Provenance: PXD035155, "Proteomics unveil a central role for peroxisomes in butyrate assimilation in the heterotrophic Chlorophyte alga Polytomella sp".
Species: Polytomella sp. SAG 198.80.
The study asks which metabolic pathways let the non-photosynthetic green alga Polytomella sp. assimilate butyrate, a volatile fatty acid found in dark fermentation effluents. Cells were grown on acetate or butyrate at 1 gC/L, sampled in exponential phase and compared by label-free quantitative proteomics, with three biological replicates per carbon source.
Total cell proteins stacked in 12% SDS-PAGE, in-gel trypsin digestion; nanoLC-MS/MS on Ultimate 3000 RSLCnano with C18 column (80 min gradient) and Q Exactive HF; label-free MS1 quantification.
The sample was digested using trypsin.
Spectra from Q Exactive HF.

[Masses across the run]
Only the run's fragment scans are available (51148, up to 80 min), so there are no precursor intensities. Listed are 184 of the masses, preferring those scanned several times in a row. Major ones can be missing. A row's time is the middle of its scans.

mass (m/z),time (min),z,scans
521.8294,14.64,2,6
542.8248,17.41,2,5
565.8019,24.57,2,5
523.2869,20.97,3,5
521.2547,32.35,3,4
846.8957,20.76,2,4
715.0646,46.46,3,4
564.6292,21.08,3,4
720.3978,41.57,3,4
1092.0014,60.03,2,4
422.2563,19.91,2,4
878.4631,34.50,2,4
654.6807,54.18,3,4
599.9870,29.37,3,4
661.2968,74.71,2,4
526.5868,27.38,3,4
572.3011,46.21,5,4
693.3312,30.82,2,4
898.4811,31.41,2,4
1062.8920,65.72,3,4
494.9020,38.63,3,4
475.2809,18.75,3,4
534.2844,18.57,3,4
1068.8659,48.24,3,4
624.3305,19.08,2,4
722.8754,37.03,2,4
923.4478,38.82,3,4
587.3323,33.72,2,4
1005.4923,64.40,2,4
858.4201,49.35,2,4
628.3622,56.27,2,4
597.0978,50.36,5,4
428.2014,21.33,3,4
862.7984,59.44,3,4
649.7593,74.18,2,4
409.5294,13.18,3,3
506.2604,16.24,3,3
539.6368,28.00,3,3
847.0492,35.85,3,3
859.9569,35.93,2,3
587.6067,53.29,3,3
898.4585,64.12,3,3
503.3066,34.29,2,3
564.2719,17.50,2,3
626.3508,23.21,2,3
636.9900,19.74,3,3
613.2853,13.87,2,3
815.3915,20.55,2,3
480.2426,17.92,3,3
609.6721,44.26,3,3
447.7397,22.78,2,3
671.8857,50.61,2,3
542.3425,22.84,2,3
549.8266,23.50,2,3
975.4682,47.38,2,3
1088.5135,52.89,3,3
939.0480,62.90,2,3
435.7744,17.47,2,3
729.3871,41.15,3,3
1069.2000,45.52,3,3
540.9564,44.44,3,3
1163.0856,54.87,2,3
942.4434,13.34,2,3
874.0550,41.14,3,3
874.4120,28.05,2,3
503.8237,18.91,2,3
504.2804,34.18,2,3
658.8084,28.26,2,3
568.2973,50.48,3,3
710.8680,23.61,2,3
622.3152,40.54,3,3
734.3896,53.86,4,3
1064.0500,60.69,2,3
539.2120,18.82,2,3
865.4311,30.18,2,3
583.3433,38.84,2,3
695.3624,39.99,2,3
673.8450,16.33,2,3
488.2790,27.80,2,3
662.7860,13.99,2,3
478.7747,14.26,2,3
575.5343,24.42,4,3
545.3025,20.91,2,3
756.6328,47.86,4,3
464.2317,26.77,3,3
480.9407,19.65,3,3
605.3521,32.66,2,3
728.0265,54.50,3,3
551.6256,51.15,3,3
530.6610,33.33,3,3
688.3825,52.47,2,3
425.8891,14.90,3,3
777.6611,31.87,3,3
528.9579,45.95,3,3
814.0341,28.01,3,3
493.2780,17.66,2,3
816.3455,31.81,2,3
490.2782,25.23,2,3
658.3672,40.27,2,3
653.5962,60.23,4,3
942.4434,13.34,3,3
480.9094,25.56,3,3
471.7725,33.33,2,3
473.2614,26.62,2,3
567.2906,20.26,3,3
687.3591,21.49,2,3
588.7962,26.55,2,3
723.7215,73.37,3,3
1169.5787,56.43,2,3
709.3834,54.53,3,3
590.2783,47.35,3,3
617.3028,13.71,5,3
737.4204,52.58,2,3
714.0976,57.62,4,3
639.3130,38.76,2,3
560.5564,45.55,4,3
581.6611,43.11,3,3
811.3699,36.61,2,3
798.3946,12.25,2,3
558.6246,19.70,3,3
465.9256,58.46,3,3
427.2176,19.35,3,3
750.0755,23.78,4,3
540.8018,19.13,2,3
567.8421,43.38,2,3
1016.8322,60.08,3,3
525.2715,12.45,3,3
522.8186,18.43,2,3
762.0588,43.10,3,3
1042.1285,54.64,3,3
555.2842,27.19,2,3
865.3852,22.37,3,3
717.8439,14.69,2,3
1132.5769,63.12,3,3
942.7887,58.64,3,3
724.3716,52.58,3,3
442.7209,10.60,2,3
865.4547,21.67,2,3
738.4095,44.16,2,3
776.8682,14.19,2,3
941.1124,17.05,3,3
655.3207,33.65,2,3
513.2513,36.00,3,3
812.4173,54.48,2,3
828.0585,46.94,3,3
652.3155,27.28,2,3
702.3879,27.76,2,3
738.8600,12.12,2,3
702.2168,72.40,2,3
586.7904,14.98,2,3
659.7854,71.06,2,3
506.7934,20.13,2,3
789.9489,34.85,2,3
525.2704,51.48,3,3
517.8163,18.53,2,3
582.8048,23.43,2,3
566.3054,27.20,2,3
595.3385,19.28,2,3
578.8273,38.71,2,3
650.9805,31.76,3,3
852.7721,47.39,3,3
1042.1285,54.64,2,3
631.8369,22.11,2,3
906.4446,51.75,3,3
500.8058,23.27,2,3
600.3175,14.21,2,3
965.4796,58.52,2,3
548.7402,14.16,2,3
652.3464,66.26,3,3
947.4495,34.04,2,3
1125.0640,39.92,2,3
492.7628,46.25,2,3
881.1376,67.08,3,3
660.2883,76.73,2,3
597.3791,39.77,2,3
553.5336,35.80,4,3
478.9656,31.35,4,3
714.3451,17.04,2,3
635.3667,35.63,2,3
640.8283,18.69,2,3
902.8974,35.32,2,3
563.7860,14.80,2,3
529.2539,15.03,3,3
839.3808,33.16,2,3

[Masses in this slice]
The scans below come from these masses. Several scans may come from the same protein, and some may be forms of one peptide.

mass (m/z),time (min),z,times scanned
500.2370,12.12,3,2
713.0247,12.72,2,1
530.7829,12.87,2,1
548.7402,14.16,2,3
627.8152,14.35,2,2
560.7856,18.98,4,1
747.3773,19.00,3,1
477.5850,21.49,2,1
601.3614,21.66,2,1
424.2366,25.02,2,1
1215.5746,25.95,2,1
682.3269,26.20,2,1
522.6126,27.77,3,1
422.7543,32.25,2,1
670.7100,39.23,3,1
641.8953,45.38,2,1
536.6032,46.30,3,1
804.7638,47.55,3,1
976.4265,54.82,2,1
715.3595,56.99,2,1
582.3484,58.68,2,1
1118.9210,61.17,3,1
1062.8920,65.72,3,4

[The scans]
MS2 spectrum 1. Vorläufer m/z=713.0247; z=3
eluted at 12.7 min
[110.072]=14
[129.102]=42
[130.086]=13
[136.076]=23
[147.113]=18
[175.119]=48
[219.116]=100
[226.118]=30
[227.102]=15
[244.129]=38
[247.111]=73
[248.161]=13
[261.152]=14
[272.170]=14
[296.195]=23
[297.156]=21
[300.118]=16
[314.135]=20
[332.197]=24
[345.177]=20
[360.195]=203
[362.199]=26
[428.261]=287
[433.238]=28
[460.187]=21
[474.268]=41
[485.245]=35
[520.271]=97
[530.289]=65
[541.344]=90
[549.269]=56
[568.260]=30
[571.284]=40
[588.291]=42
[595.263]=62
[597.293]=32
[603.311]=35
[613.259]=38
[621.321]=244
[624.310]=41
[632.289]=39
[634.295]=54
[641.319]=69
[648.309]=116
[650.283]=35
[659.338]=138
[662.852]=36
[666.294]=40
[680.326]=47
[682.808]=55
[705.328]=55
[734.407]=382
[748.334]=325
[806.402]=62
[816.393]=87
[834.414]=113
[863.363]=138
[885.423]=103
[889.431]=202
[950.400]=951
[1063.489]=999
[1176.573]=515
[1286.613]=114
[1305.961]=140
Annotated peaks:
- 147.113: y1
- 248.161: y2
- 362.199: y3
- 433.238: y4
- 520.271: y5
- 621.321: y6
- 734.407: y7
- 244.129: b2
- 588.291: b6
- 659.338: b7
- 885.423: b9
- 129.102: y1-H2O
- 130.086: y1-NH3
- 345.177: y3-NH3
- 603.311: y6-H2O
- 226.118: b2-H2O
- 227.102: b2-NH3
- 297.156: b3-H2O
- 571.284: b6-NH3
- 641.319: b7-H2O
Interpretation: DKATATAPESGSTSVLTSANTK
Probability correct: 99%
Competing matches: none

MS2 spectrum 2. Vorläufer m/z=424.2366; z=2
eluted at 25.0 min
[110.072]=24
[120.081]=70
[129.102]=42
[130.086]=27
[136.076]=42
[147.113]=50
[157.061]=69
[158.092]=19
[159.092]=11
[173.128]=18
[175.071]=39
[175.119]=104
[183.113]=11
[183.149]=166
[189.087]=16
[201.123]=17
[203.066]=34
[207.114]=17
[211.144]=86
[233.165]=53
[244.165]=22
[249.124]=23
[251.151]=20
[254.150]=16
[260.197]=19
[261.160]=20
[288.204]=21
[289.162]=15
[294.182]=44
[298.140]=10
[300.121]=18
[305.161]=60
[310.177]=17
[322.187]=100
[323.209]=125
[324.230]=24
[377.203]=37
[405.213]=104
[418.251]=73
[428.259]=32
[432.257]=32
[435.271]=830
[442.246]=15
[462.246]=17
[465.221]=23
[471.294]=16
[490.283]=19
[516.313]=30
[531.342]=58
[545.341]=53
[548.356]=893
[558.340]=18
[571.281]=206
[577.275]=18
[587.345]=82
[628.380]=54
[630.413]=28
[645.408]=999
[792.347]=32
Annotated peaks:
- 175.119: y1
- 322.187: y2
- 435.271: y3
- 548.356: y4
- 645.408: y5
- 323.209: y5^2+
- 203.066: b2
- 300.121: b3
- 158.092: y1-NH3
- 305.161: y2-NH3
- 628.380: y5-NH3
- 175.071: a2
- 183.149: internal-PI-CO
- 211.144: internal-PI
- 233.165: internal-LF-CO
- 261.160: internal-LF
- 324.230: internal-PIL
- 471.294: internal-PILF
- 120.081: F immonium
Interpretation: SDPILFR
Probability correct: 99%
Competing matches: none

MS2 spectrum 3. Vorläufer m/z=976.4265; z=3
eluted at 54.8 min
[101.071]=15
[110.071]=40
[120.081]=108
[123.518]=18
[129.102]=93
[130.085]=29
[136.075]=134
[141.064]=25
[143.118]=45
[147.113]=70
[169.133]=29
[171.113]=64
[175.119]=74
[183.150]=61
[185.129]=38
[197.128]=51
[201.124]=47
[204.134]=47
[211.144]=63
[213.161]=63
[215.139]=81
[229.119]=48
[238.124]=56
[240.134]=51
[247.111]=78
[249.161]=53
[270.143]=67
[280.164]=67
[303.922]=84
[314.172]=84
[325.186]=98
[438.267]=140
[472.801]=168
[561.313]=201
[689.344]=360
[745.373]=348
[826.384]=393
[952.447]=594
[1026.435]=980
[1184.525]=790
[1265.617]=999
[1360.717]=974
Annotated peaks: none made
Interpretation: not identified

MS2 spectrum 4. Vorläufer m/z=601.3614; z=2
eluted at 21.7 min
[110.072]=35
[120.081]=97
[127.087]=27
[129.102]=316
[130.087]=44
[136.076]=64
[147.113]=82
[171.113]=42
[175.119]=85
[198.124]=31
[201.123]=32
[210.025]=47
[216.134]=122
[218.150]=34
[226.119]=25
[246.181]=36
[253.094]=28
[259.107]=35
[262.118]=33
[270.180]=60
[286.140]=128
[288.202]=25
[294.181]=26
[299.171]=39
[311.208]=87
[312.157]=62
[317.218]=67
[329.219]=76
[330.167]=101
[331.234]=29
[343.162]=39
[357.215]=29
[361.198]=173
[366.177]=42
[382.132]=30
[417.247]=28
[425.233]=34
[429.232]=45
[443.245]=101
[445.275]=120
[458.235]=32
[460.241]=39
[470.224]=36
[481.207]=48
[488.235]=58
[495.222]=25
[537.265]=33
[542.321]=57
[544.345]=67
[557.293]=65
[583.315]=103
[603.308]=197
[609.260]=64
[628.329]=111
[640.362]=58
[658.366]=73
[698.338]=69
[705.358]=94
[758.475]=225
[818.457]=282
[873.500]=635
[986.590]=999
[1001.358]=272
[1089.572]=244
Annotated peaks:
- 147.113: y1
- 246.181: y2
- 317.218: y3
- 445.275: y4
- 544.345: y5
- 758.475: y7
- 873.500: y8
- 986.590: y9
- 216.134: b2
- 329.219: b3
- 129.102: y1-H2O
- 130.087: y1-NH3
- 198.124: b2-H2O
- 311.208: b3-H2O
- 640.362: b6-H2O
- 171.113: internal-AV
- 299.171: internal-VQA
- 312.157: internal-LDT-H2O
- 330.167: internal-LDT
- 357.215: internal-KLD
- 429.232: internal-DTLV
Interpretation: SKLDTLVQAVK
Probability correct: 99%
Competing matches: none

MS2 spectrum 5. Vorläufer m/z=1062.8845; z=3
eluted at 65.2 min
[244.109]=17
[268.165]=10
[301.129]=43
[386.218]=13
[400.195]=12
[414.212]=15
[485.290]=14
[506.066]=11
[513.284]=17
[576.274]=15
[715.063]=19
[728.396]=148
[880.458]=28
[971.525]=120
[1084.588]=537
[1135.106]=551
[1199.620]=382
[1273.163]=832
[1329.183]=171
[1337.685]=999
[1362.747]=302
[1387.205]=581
Annotated peaks:
- 971.525: y18^2+
- 1084.588: y20^2+
- 1135.106: y21^2+
- 1199.620: y22^2+
- 1273.163: y23^2+
- 1337.685: y24^2+
- 1387.205: y25^2+
- 244.109: b2
- 301.129: b3
- 414.212: b4
- 513.284: b5
- 1329.183: y24-NH3^2+
- 386.218: a4
Interpretation: GWGLVEFETPELAIQAITTLNETEVGGRR
Probability correct: 90%
Competing matches: none

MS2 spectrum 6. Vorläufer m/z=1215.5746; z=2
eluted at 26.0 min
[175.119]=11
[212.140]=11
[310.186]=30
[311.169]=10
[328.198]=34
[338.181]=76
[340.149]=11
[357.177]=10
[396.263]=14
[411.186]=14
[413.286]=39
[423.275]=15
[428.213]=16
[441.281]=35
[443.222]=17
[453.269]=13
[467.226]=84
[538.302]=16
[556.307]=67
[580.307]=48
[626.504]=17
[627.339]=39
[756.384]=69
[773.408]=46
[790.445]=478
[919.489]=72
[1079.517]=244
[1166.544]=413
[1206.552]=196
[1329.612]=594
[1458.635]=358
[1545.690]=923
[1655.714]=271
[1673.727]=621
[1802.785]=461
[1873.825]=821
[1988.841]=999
Annotated peaks: none made
Interpretation: unknown

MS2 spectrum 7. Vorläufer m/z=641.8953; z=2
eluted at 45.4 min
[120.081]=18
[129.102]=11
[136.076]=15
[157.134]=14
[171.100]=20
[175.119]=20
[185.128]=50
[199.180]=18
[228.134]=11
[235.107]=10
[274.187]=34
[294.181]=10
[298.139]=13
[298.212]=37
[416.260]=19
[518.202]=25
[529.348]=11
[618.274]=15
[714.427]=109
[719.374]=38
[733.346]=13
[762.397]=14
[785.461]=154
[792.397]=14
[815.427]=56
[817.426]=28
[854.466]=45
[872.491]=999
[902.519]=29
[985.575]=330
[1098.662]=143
Annotated peaks:
- 175.119: y1
- 416.260: y4
- 529.348: y5
- 714.427: y7
- 785.461: y8
- 872.491: y9
- 985.575: y10
- 1098.662: y11
- 185.128: b2
- 298.212: b3
- 157.134: a2
- 228.134: internal-NL
Interpretation: LALISAANLAGLR
Probability correct: 99%
Competing matches: none

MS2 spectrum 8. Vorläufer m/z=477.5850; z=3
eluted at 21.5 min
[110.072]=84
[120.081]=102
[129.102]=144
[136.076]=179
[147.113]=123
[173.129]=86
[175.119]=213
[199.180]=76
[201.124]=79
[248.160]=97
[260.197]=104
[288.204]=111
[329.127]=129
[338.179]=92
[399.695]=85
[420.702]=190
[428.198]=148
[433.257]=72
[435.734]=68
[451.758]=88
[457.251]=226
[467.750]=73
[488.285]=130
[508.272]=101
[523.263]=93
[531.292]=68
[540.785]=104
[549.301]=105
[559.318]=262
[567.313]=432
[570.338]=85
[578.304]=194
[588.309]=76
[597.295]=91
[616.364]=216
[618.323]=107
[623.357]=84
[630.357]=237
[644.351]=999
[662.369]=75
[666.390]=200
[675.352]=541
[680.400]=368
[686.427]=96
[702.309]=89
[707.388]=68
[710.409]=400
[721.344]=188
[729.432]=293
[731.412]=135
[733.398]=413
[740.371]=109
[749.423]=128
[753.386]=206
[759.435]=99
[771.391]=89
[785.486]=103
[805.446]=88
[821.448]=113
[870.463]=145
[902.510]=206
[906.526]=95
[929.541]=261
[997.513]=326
Annotated peaks:
- 175.119: y1
- 488.285: y4
- 559.318: y5
- 630.357: y6
- 729.432: y7
- 702.309: b7
- 110.072: H immonium
- 136.076: Y immonium
Interpretation: GHLGSYSVAALAER
Probability correct: 90%
Competing matches: none

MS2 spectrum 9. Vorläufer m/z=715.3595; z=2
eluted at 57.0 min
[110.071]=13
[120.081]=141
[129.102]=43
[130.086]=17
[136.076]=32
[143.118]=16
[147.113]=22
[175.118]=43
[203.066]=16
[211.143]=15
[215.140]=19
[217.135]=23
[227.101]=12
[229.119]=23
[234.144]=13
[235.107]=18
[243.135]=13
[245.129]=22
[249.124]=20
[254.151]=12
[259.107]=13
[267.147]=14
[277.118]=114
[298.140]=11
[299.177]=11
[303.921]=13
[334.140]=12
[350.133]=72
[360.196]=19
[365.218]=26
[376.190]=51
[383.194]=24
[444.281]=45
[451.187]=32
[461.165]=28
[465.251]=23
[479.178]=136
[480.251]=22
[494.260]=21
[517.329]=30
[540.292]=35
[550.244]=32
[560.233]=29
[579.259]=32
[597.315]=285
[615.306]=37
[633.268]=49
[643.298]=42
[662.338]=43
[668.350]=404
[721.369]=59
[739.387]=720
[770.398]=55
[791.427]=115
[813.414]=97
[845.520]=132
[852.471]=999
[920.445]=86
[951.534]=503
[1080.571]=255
Annotated peaks:
- 175.118: y1
- 540.292: y4
- 597.315: y5
- 668.350: y6
- 739.387: y7
- 852.471: y8
- 951.534: y9
- 203.066: b2
- 350.133: b3
- 479.178: b4
- 461.165: b4-H2O
- 560.233: b5-H2O
- 229.119: internal-EV
- 249.124: internal-FE-CO
- 259.107: internal-FE-H2O
- 277.118: internal-FE
- 120.081: F immonium
Interpretation: SDFEVLAAGFFAR
Probability correct: 99%
Competing matches: none

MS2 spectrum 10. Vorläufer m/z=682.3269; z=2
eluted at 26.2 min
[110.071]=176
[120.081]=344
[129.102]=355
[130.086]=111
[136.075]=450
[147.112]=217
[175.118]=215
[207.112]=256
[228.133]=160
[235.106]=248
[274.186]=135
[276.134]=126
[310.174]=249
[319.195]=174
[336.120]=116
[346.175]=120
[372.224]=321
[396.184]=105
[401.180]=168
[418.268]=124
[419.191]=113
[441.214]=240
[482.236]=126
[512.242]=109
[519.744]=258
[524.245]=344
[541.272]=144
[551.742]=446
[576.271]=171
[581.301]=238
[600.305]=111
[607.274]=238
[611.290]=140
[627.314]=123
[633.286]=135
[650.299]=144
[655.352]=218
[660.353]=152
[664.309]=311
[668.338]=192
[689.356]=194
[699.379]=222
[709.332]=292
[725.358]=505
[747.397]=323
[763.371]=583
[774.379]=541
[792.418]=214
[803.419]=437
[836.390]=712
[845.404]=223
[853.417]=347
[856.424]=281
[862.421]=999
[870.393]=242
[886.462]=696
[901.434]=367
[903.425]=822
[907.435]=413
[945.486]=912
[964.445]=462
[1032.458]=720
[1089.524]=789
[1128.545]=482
Annotated peaks:
- 147.112: y1
- 310.174: y2
- 441.214: y3
- 668.338: y5
- 725.358: y6
- 853.417: y7
- 1128.545: y9
- 235.106: b2
- 129.102: y1-H2O
- 130.086: y1-NH3
- 836.390: y7-NH3
- 964.445: y8-NH3
- 207.112: a2
- 120.081: F immonium
- 136.075: Y immonium
Interpretation: YAFQQGNLMYK via the M+1 peak
Probability correct: 99%
Competing matches: none

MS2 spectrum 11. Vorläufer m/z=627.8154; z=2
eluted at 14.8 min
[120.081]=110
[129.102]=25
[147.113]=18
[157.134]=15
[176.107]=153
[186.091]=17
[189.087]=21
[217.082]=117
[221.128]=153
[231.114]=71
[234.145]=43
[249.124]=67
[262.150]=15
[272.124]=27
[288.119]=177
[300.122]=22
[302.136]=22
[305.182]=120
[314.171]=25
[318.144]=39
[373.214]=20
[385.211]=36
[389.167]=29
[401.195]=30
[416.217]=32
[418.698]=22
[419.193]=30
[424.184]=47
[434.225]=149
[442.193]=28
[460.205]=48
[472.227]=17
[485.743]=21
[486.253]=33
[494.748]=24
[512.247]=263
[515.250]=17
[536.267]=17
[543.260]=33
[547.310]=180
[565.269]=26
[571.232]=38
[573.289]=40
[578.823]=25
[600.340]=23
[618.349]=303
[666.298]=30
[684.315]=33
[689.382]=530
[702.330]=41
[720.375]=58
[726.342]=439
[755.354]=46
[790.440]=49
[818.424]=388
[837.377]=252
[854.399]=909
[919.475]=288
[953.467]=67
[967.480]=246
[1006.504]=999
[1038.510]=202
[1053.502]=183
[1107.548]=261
Annotated peaks:
- 147.113: y1
- 234.145: y2
- 305.182: y3
- 434.225: y4
- 547.310: y5
- 618.349: y6
- 689.382: y7
- 818.424: y8
- 919.475: y9
- 1006.504: y10
- 1107.548: y11
- 249.124: b2
- 129.102: y1-H2O
- 416.217: y4-H2O
- 600.340: y6-H2O
- 494.748: y10-H2O^2+
- 231.114: b2-H2O
- 318.144: b3-H2O
- 419.193: b4-H2O
- 221.128: a2
- 189.087: internal-TS
- 272.124: internal-EAA
- 288.119: internal-EAS
- 302.136: internal-TEA
- 314.171: internal-ALE
- 385.211: internal-EAAL
- 389.167: internal-STEA
- 120.081: F immonium
Interpretation: FTSTEAALEASK
Probability correct: 99%
Competing matches: none

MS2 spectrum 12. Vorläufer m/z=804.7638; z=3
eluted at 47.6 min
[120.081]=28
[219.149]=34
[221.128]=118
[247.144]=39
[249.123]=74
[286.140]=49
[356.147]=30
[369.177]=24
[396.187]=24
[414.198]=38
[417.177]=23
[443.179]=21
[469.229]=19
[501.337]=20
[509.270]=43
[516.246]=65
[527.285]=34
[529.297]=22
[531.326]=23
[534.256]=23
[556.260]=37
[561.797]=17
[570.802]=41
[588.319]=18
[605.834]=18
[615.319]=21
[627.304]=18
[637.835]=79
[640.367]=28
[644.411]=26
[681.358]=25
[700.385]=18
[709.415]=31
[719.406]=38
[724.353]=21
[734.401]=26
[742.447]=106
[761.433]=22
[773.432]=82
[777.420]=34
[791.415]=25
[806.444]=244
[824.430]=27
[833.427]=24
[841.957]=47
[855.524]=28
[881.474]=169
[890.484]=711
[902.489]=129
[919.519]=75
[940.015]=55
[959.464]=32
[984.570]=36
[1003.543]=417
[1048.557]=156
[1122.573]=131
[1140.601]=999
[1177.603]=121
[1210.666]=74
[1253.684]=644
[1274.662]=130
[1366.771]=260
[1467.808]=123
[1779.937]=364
Annotated peaks:
- 531.326: y5
- 644.411: y6
- 902.489: y8
- 1003.543: y9
- 1140.601: y10
- 570.802: y10^2+
- 1253.684: y11
- 1366.771: y12
- 1467.808: y13
- 734.401: y13^2+
- 841.957: y15^2+
- 1779.937: y16
- 890.484: y16^2+
- 940.015: y17^2+
- 249.123: b2
- 534.256: b5
- 561.797: y10-H2O^2+
- 881.474: y16-H2O^2+
- 516.246: b5-H2O
- 615.319: b6-H2O
- 221.128: a2
- 219.149: internal-FV-CO
- 247.144: internal-FV
- 286.140: internal-VDA
- 414.198: internal-PTNT
- 527.285: internal-PTNTL
- 640.367: internal-PTNTLL
- 120.081: F immonium
Interpretation: TFVDAVPTNTLLHTEEIATLAR
Probability correct: 99%
Competing matches: none

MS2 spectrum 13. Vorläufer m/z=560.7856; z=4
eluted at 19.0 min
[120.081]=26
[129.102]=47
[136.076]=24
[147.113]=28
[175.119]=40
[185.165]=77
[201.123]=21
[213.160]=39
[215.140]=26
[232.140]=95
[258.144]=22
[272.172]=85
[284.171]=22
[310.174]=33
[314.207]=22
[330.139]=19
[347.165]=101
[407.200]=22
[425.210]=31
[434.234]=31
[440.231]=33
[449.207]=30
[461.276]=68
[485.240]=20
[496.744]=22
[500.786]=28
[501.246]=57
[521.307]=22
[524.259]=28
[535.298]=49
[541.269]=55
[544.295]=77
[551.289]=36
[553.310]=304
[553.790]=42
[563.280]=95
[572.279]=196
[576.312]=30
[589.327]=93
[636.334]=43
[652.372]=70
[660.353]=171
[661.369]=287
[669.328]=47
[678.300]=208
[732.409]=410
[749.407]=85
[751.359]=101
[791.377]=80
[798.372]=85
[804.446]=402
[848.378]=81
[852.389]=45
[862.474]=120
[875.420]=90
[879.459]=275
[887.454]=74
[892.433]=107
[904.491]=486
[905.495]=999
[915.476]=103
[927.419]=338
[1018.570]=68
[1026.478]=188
Annotated peaks:
- 175.119: y1
- 434.234: y4
- 563.280: y5
- 678.300: y6
- 791.377: y7
- 892.433: y8
- 449.207: b9^2+
- 541.269: b11^2+
- 875.420: y8-NH3
- 496.744: b10-H2O^2+
Interpretation: HKEEGSAASLAPAVTLDESATR
Probability correct: 90%
Competing matches: none

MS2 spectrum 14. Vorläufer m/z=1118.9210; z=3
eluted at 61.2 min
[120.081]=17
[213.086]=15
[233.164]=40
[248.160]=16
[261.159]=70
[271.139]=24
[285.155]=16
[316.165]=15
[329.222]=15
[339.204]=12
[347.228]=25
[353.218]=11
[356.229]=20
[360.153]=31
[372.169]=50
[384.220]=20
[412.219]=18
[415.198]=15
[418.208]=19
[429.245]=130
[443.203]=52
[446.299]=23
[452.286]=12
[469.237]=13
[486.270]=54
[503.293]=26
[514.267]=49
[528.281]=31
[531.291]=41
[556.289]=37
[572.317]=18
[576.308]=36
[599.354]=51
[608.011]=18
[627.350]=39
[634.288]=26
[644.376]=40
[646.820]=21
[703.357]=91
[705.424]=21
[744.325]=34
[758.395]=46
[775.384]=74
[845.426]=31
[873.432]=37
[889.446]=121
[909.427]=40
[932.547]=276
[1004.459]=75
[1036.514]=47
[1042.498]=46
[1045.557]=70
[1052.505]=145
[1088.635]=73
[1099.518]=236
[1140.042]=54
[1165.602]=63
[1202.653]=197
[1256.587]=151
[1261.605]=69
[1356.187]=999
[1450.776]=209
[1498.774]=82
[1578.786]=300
Annotated peaks:
- 248.160: y2
- 347.228: y3
- 446.299: y4
- 705.424: y7
- 932.547: y10
- 1088.635: y12
- 1202.653: y13
- 1450.776: y15
- 1356.187: y26^2+
- 261.159: b2
- 531.291: b5
- 644.376: b6
- 329.222: y3-H2O
- 514.267: b5-NH3
- 627.350: b6-NH3
- 233.164: a2
- 503.293: a5
- 271.139: internal-VGN
- 285.155: internal-GNL
- 316.165: internal-PFA
- 384.220: internal-VGNL
- 418.208: internal-FVGN
- 429.245: internal-LPFA
- 120.081: F immonium
Interpretation: IFVGNLPFATTDEELKETFNGVGGLTSAVVTK
Probability correct: 90%
Competing matches: none

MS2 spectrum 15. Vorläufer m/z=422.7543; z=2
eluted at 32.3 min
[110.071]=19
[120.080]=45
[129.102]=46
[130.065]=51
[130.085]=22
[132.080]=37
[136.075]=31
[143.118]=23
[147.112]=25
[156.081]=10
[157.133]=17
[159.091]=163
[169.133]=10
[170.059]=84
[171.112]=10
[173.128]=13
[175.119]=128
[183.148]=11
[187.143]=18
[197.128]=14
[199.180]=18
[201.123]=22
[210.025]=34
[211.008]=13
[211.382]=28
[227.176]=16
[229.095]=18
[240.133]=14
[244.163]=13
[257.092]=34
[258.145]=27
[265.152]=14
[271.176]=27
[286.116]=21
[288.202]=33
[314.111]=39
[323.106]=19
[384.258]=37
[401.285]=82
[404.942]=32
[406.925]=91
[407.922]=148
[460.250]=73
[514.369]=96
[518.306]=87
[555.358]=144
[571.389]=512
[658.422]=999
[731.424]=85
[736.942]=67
Annotated peaks:
- 175.119: y1
- 288.202: y2
- 401.285: y3
- 514.369: y4
- 571.389: y5
- 658.422: y6
- 271.176: y2-NH3
- 384.258: y3-NH3
- 143.118: internal-GI-CO
- 171.112: internal-GI
- 199.180: internal-IL-CO
- 227.176: internal-IL
- 240.133: internal-SGI-H2O
- 258.145: internal-SGI
- 159.091: W immonium
Interpretation: WSGILLR
Probability correct: 99%
Competing matches: none

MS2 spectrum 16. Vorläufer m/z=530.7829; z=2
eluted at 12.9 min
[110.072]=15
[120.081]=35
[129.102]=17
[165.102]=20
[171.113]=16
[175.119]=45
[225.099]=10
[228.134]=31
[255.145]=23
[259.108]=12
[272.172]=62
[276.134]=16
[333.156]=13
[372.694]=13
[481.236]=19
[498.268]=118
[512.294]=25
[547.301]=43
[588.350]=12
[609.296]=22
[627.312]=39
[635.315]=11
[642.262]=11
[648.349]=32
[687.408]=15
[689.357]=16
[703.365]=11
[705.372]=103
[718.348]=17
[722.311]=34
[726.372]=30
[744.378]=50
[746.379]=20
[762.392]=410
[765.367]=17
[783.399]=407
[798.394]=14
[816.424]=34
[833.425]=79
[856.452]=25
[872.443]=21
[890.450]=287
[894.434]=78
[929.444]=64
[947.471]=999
Annotated peaks: none made
Interpretation: unknown

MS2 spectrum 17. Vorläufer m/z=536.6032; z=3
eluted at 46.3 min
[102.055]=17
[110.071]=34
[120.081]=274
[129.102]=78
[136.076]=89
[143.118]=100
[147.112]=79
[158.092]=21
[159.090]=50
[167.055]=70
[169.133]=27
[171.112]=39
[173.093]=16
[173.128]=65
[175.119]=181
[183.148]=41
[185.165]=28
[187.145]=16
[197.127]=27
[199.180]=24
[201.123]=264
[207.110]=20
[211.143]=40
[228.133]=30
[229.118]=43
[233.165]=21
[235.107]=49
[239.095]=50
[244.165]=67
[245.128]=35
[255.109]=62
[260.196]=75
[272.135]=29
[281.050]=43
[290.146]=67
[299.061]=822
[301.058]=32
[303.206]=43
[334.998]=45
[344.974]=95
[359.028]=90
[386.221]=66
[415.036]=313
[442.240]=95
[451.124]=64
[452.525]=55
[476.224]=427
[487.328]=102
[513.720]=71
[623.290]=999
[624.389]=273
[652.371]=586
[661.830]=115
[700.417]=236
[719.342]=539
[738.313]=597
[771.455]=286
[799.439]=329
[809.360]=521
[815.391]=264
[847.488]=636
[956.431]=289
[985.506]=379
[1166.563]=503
Annotated peaks:
- 175.119: y1
- 290.146: y2
- 476.224: y3
- 623.290: y4
- 738.313: y5
- 809.360: y6
- 956.431: y7
- 1166.563: y9
- 661.830: y10^2+
- 719.342: y11^2+
- 171.112: b2
- 442.240: b4
- 652.371: b6
- 799.439: b7
- 985.506: b9
- 158.092: y1-NH3
- 272.135: y2-H2O
- 143.118: a2
- 183.148: internal-PL-CO
- 211.143: internal-PL
- 120.081: F immonium
- 159.090: W immonium
Interpretation: AVDRPLFADFWDR
Probability correct: 99%
Competing matches: none

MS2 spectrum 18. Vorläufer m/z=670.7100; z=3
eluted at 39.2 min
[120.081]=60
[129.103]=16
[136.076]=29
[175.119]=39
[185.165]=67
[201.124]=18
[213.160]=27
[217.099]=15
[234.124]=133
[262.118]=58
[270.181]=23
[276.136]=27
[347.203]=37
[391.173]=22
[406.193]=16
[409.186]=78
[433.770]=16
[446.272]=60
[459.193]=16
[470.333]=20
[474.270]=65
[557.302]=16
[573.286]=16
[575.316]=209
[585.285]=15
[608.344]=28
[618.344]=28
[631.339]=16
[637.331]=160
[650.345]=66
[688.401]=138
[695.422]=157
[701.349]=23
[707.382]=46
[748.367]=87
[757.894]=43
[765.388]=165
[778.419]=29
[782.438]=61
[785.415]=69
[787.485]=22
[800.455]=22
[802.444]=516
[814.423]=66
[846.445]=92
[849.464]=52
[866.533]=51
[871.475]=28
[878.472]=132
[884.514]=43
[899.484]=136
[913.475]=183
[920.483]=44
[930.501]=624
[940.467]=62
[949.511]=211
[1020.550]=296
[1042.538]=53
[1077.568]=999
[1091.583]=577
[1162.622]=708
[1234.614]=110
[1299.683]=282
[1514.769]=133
Annotated peaks:
- 175.119: y1
- 474.270: y4
- 637.331: y5
- 765.388: y6
- 878.472: y7
- 949.511: y8
- 1020.550: y9
- 1091.583: y10
- 1162.622: y11
- 1299.683: y12
- 650.345: y12^2+
- 1514.769: y14
- 757.894: y14^2+
- 899.484: y17^2+
- 213.160: b2
- 270.181: b3
- 748.367: y6-NH3
- 185.165: a2
- 136.076: Y immonium
Interpretation: VLGLINTHAAAALQYGIER
Probability correct: 99%
Competing matches: none
Probably mixed in: NFFQNIEVATR/2 at m/z 669.84, with b2 262.118, y3 347.203, b3 409.186, y4 446.272, y5 575.316, y6 688.401, y7 802.444, y8 930.501, y9 1077.568

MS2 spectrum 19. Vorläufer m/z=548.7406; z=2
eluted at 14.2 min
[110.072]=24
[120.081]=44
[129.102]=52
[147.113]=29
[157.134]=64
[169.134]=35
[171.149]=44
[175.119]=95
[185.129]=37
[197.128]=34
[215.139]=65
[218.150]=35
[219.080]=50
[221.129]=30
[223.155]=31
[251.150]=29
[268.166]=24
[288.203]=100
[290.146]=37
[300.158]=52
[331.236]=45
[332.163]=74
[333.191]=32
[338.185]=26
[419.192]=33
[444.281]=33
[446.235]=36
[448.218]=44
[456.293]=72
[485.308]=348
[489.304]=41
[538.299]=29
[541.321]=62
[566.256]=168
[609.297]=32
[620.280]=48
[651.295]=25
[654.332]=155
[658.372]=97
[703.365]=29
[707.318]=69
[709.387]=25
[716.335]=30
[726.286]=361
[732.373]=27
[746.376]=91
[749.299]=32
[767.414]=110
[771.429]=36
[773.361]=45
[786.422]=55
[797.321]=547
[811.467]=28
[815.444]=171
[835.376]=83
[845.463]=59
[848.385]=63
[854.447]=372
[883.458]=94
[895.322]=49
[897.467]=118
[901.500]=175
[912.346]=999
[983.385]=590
Annotated peaks:
- 175.119: y1
- 290.146: y2
- 419.192: y3
- 566.256: y4
- 726.286: y5
- 797.321: y6
- 912.346: y7
- 983.385: y8
- 185.129: b2
- 300.158: b3
- 895.322: y7-NH3
- 157.134: a2
- 120.081: F immonium
Interpretation: LADAC(+57.02)FEDR
Probability correct: 99%
Competing matches: none

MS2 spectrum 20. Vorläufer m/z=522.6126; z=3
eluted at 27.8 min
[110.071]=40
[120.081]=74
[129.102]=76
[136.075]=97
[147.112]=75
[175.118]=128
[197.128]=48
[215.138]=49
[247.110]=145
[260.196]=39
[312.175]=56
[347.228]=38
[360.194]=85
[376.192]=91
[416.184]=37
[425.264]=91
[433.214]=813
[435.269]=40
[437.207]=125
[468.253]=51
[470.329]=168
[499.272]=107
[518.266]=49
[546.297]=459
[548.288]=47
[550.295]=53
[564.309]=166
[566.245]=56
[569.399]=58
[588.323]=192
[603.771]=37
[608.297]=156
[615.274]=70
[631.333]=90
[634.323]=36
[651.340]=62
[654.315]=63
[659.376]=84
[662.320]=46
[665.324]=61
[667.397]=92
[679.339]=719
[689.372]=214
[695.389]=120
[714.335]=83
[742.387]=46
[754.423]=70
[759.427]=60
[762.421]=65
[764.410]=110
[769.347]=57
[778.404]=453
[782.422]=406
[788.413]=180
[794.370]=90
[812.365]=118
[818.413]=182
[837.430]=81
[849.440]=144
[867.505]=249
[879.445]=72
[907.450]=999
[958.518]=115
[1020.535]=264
Annotated peaks:
- 175.118: y1
- 376.192: y4
- 433.214: y5
- 546.297: y6
- 659.376: y7
- 788.413: y8
- 958.518: y10
- 608.297: b5
- 679.339: b6
- 778.404: b7
- 907.450: b8
- 1020.535: b9
- 416.184: y5-NH3
- 215.138: a2
- 651.340: a6
- 110.071: H immonium
Interpretation: LEDLHAVEIIGGGSR
Probability correct: 99%
Competing matches: none
Probably mixed in: NENKEVAVDELFR/3 at m/z 521.60, with y3 435.269, y4 564.309, b5 615.274, b6 714.335, y7 849.440

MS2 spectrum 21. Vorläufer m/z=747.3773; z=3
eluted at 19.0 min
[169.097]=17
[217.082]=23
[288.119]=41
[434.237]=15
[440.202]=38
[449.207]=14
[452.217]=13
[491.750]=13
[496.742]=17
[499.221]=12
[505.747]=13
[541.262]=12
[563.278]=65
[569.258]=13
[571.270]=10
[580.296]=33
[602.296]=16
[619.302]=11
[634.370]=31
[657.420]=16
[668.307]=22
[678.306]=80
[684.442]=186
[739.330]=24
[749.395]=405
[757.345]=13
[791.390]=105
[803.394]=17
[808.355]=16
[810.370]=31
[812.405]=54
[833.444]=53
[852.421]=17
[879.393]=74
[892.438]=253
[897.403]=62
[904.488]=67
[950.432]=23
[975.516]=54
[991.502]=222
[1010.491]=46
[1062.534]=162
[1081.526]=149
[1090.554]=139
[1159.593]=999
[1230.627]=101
The same neutral mass as scan 13, in a different charge state and at about the same time. Recurring here: that scan's b9^2+, b11^2+, y4, y5, y6, y7 and y8.
Annotated peaks:
- 434.237: y4
- 563.278: y5
- 678.306: y6
- 791.390: y7
- 892.438: y8
- 991.502: y9
- 1062.534: y10
- 1159.593: y11
- 580.296: y11^2+
- 1230.627: y12
- 668.307: b6
- 739.330: b7
- 810.370: b8
- 897.403: b9
- 449.207: b9^2+
- 1010.491: b10
- 505.747: b10^2+
- 1081.526: b11
- 541.262: b11^2+
- 879.393: b9-H2O
- 440.202: b9-H2O^2+
- 496.742: b10-H2O^2+
- 169.097: internal-AP
- 217.082: internal-ES
- 288.119: internal-ESA
Interpretation: HKEEGSAASLAPAVTLDESATR
Probability correct: 99%
Competing matches: none

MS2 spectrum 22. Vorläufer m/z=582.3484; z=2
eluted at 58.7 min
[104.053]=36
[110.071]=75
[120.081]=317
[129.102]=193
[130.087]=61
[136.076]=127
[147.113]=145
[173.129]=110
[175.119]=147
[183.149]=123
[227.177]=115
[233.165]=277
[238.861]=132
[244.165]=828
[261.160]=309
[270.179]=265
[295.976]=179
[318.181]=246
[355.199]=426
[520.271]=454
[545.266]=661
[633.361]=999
Annotated peaks:
- 147.113: y1
- 244.165: y2
- 520.271: y4
- 633.361: y5
- 270.179: b3
- 130.087: y1-NH3
- 355.199: y3-H2O
- 129.102: a2
- 227.177: internal-LL
- 233.165: internal-LF-CO
- 261.160: internal-LF
- 318.181: internal-GLF
- 120.081: F immonium
Interpretation: VGLFLLFEPK via the M+1 peak
Probability correct: 99%
Competing matches: none

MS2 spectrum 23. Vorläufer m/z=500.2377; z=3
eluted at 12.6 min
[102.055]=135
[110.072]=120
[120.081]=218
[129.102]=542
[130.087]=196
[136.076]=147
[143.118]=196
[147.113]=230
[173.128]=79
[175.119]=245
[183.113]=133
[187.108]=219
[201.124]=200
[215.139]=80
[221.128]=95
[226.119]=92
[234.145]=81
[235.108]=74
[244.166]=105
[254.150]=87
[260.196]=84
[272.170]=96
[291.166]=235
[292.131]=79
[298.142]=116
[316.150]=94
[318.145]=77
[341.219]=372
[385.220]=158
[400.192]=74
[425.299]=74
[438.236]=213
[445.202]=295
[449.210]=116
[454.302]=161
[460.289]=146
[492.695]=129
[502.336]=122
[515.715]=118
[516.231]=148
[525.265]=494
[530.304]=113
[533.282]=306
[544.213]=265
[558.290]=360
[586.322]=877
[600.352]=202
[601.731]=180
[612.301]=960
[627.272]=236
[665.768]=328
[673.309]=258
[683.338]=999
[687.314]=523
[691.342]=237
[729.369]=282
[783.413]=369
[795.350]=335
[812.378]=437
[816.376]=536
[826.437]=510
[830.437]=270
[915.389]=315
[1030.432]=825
Annotated peaks:
- 147.113: y1
- 234.145: y2
- 291.166: y3
- 438.236: y4
- 525.265: y5
- 612.301: y6
- 683.338: y7
- 812.378: y8
- 445.202: b4
- 558.290: b5
- 816.376: b7
- 129.102: y1-H2O
- 130.087: y1-NH3
- 298.142: y6-NH3^2+
- 795.350: y8-NH3
- 226.119: b2-NH3
- 292.131: internal-SFG
- 316.150: internal-SDL
- 102.055: E immonium
- 120.081: F immonium
Interpretation: NKSDLEEASSFGSK
Probability correct: 99%
Competing matches: none

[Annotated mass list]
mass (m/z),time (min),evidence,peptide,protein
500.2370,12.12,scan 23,NKSDLEEASSFGSK,Suppressor of forked domain-containing protein (A0A7S0VQJ0)
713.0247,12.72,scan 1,DKATATAPESGSTSVLTSANTK,C2H2-type domain-containing protein (A0A6U0V2M0)
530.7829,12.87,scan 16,unknown,-
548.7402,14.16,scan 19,LADAC(+57.02)FEDR,Golgi apparatus protein 1 (A0A7S0UQB4)
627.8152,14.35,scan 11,FTSTEAALEASK,Uncharacterized protein (A0A7S0VLB8)
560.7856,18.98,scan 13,HKEEGSAASLAPAVTLDESATR,C2H2-type domain-containing protein (A0A6U0V2M0)
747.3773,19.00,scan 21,HKEEGSAASLAPAVTLDESATR,C2H2-type domain-containing protein (A0A6U0V2M0)
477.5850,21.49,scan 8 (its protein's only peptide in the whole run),GHLGSYSVAALAER,Threonylcarbamoyladenosine tRNA methylthiotransferase (A0A7S0V8Q1) (rests on one peptide)
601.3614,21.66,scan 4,SKLDTLVQAVK,Uncharacterized protein (A0A7S0YJX5)
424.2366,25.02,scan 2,SDPILFR,Golgi apparatus protein 1 (A0A7S0UQB4)
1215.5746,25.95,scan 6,unknown,-
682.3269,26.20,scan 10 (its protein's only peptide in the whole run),YAFQQGNLMYK via the M+1 peak,HVA22-like protein (A0A7S0UZ58) (rests on one peptide)
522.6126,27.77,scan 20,LEDLHAVEIIGGGSR,Uncharacterized protein (A0A7S0YJX5)
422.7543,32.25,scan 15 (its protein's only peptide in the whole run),WSGILLR,HVA22-like protein (A0A7S0UZ58) (rests on one peptide)
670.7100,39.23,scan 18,VLGLINTHAAAALQYGIER,Uncharacterized protein (A0A7S0YJX5)
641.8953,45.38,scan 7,LALISAANLAGLR,Uncharacterized protein (A0A7S0YJX5)
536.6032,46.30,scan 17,AVDRPLFADFWDR,tRNA 4-demethylwyosine synthase (AdoMet-dependent) (A0A7S0V940)
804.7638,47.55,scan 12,TFVDAVPTNTLLHTEEIATLAR,Suppressor of forked domain-containing protein (A0A7S0VQJ0)
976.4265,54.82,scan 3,unknown,-
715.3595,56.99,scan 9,SDFEVLAAGFFAR,Uncharacterized protein (A0A7S0YJX5)
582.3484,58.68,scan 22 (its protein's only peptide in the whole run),VGLFLLFEPK via the M+1 peak,HVA22-like protein (A0A7S0UZ58) (rests on one peptide)
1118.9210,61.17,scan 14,IFVGNLPFATTDEELKETFNGVGGLTSAVVTK,Uncharacterized protein (A0A7S0VLB8)
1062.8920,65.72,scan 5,GWGLVEFETPELAIQAITTLNETEVGGRR,Uncharacterized protein (A0A7S0VLB8)

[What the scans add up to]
- Scans 1, 13 and 21: 2 peptides of C2H2-type domain-containing protein (PPAR00522_LOCUS6609, A0A6U0V2M0, Polytomella parva). These scans cover residues 606-627 and 734-755 of its 899 residues.
- Scans 2 and 19: 2 peptides of Golgi apparatus protein 1 (PPAR00522_LOCUS1567, A0A7S0UQB4, Polytomella parva). These scans cover residues 170-176 and 368-376 of its 922 residues.
- Scans 4, 7, 9, 18 and 20: 5 peptides of Uncharacterized protein (PPAR00522_LOCUS10705, A0A7S0YJX5, Polytomella parva). These scans cover residues 67-98, 245-257, 273-287 and 706-716 of its 794 residues.
- Scans 5, 11 and 14: 3 peptides of Uncharacterized protein (PPAR00522_LOCUS20452, A0A7S0VLB8, Polytomella parva). These scans cover residues 14-45, 52-80 and 174-185 of its 205 residues.
- Scans 10, 15 and 22: 3 peptides of HVA22-like protein (PPAR00522_LOCUS9697, A0A7S0UZ58, Polytomella parva). These scans cover residues 7-23 and 150-160 of its 184 residues.
- Scans 12 and 23: 2 peptides of Suppressor of forked domain-containing protein (PPAR00522_LOCUS22301, A0A7S0VQJ0, Polytomella parva). These scans cover residues 226-247 and 529-542 of its 632 residues.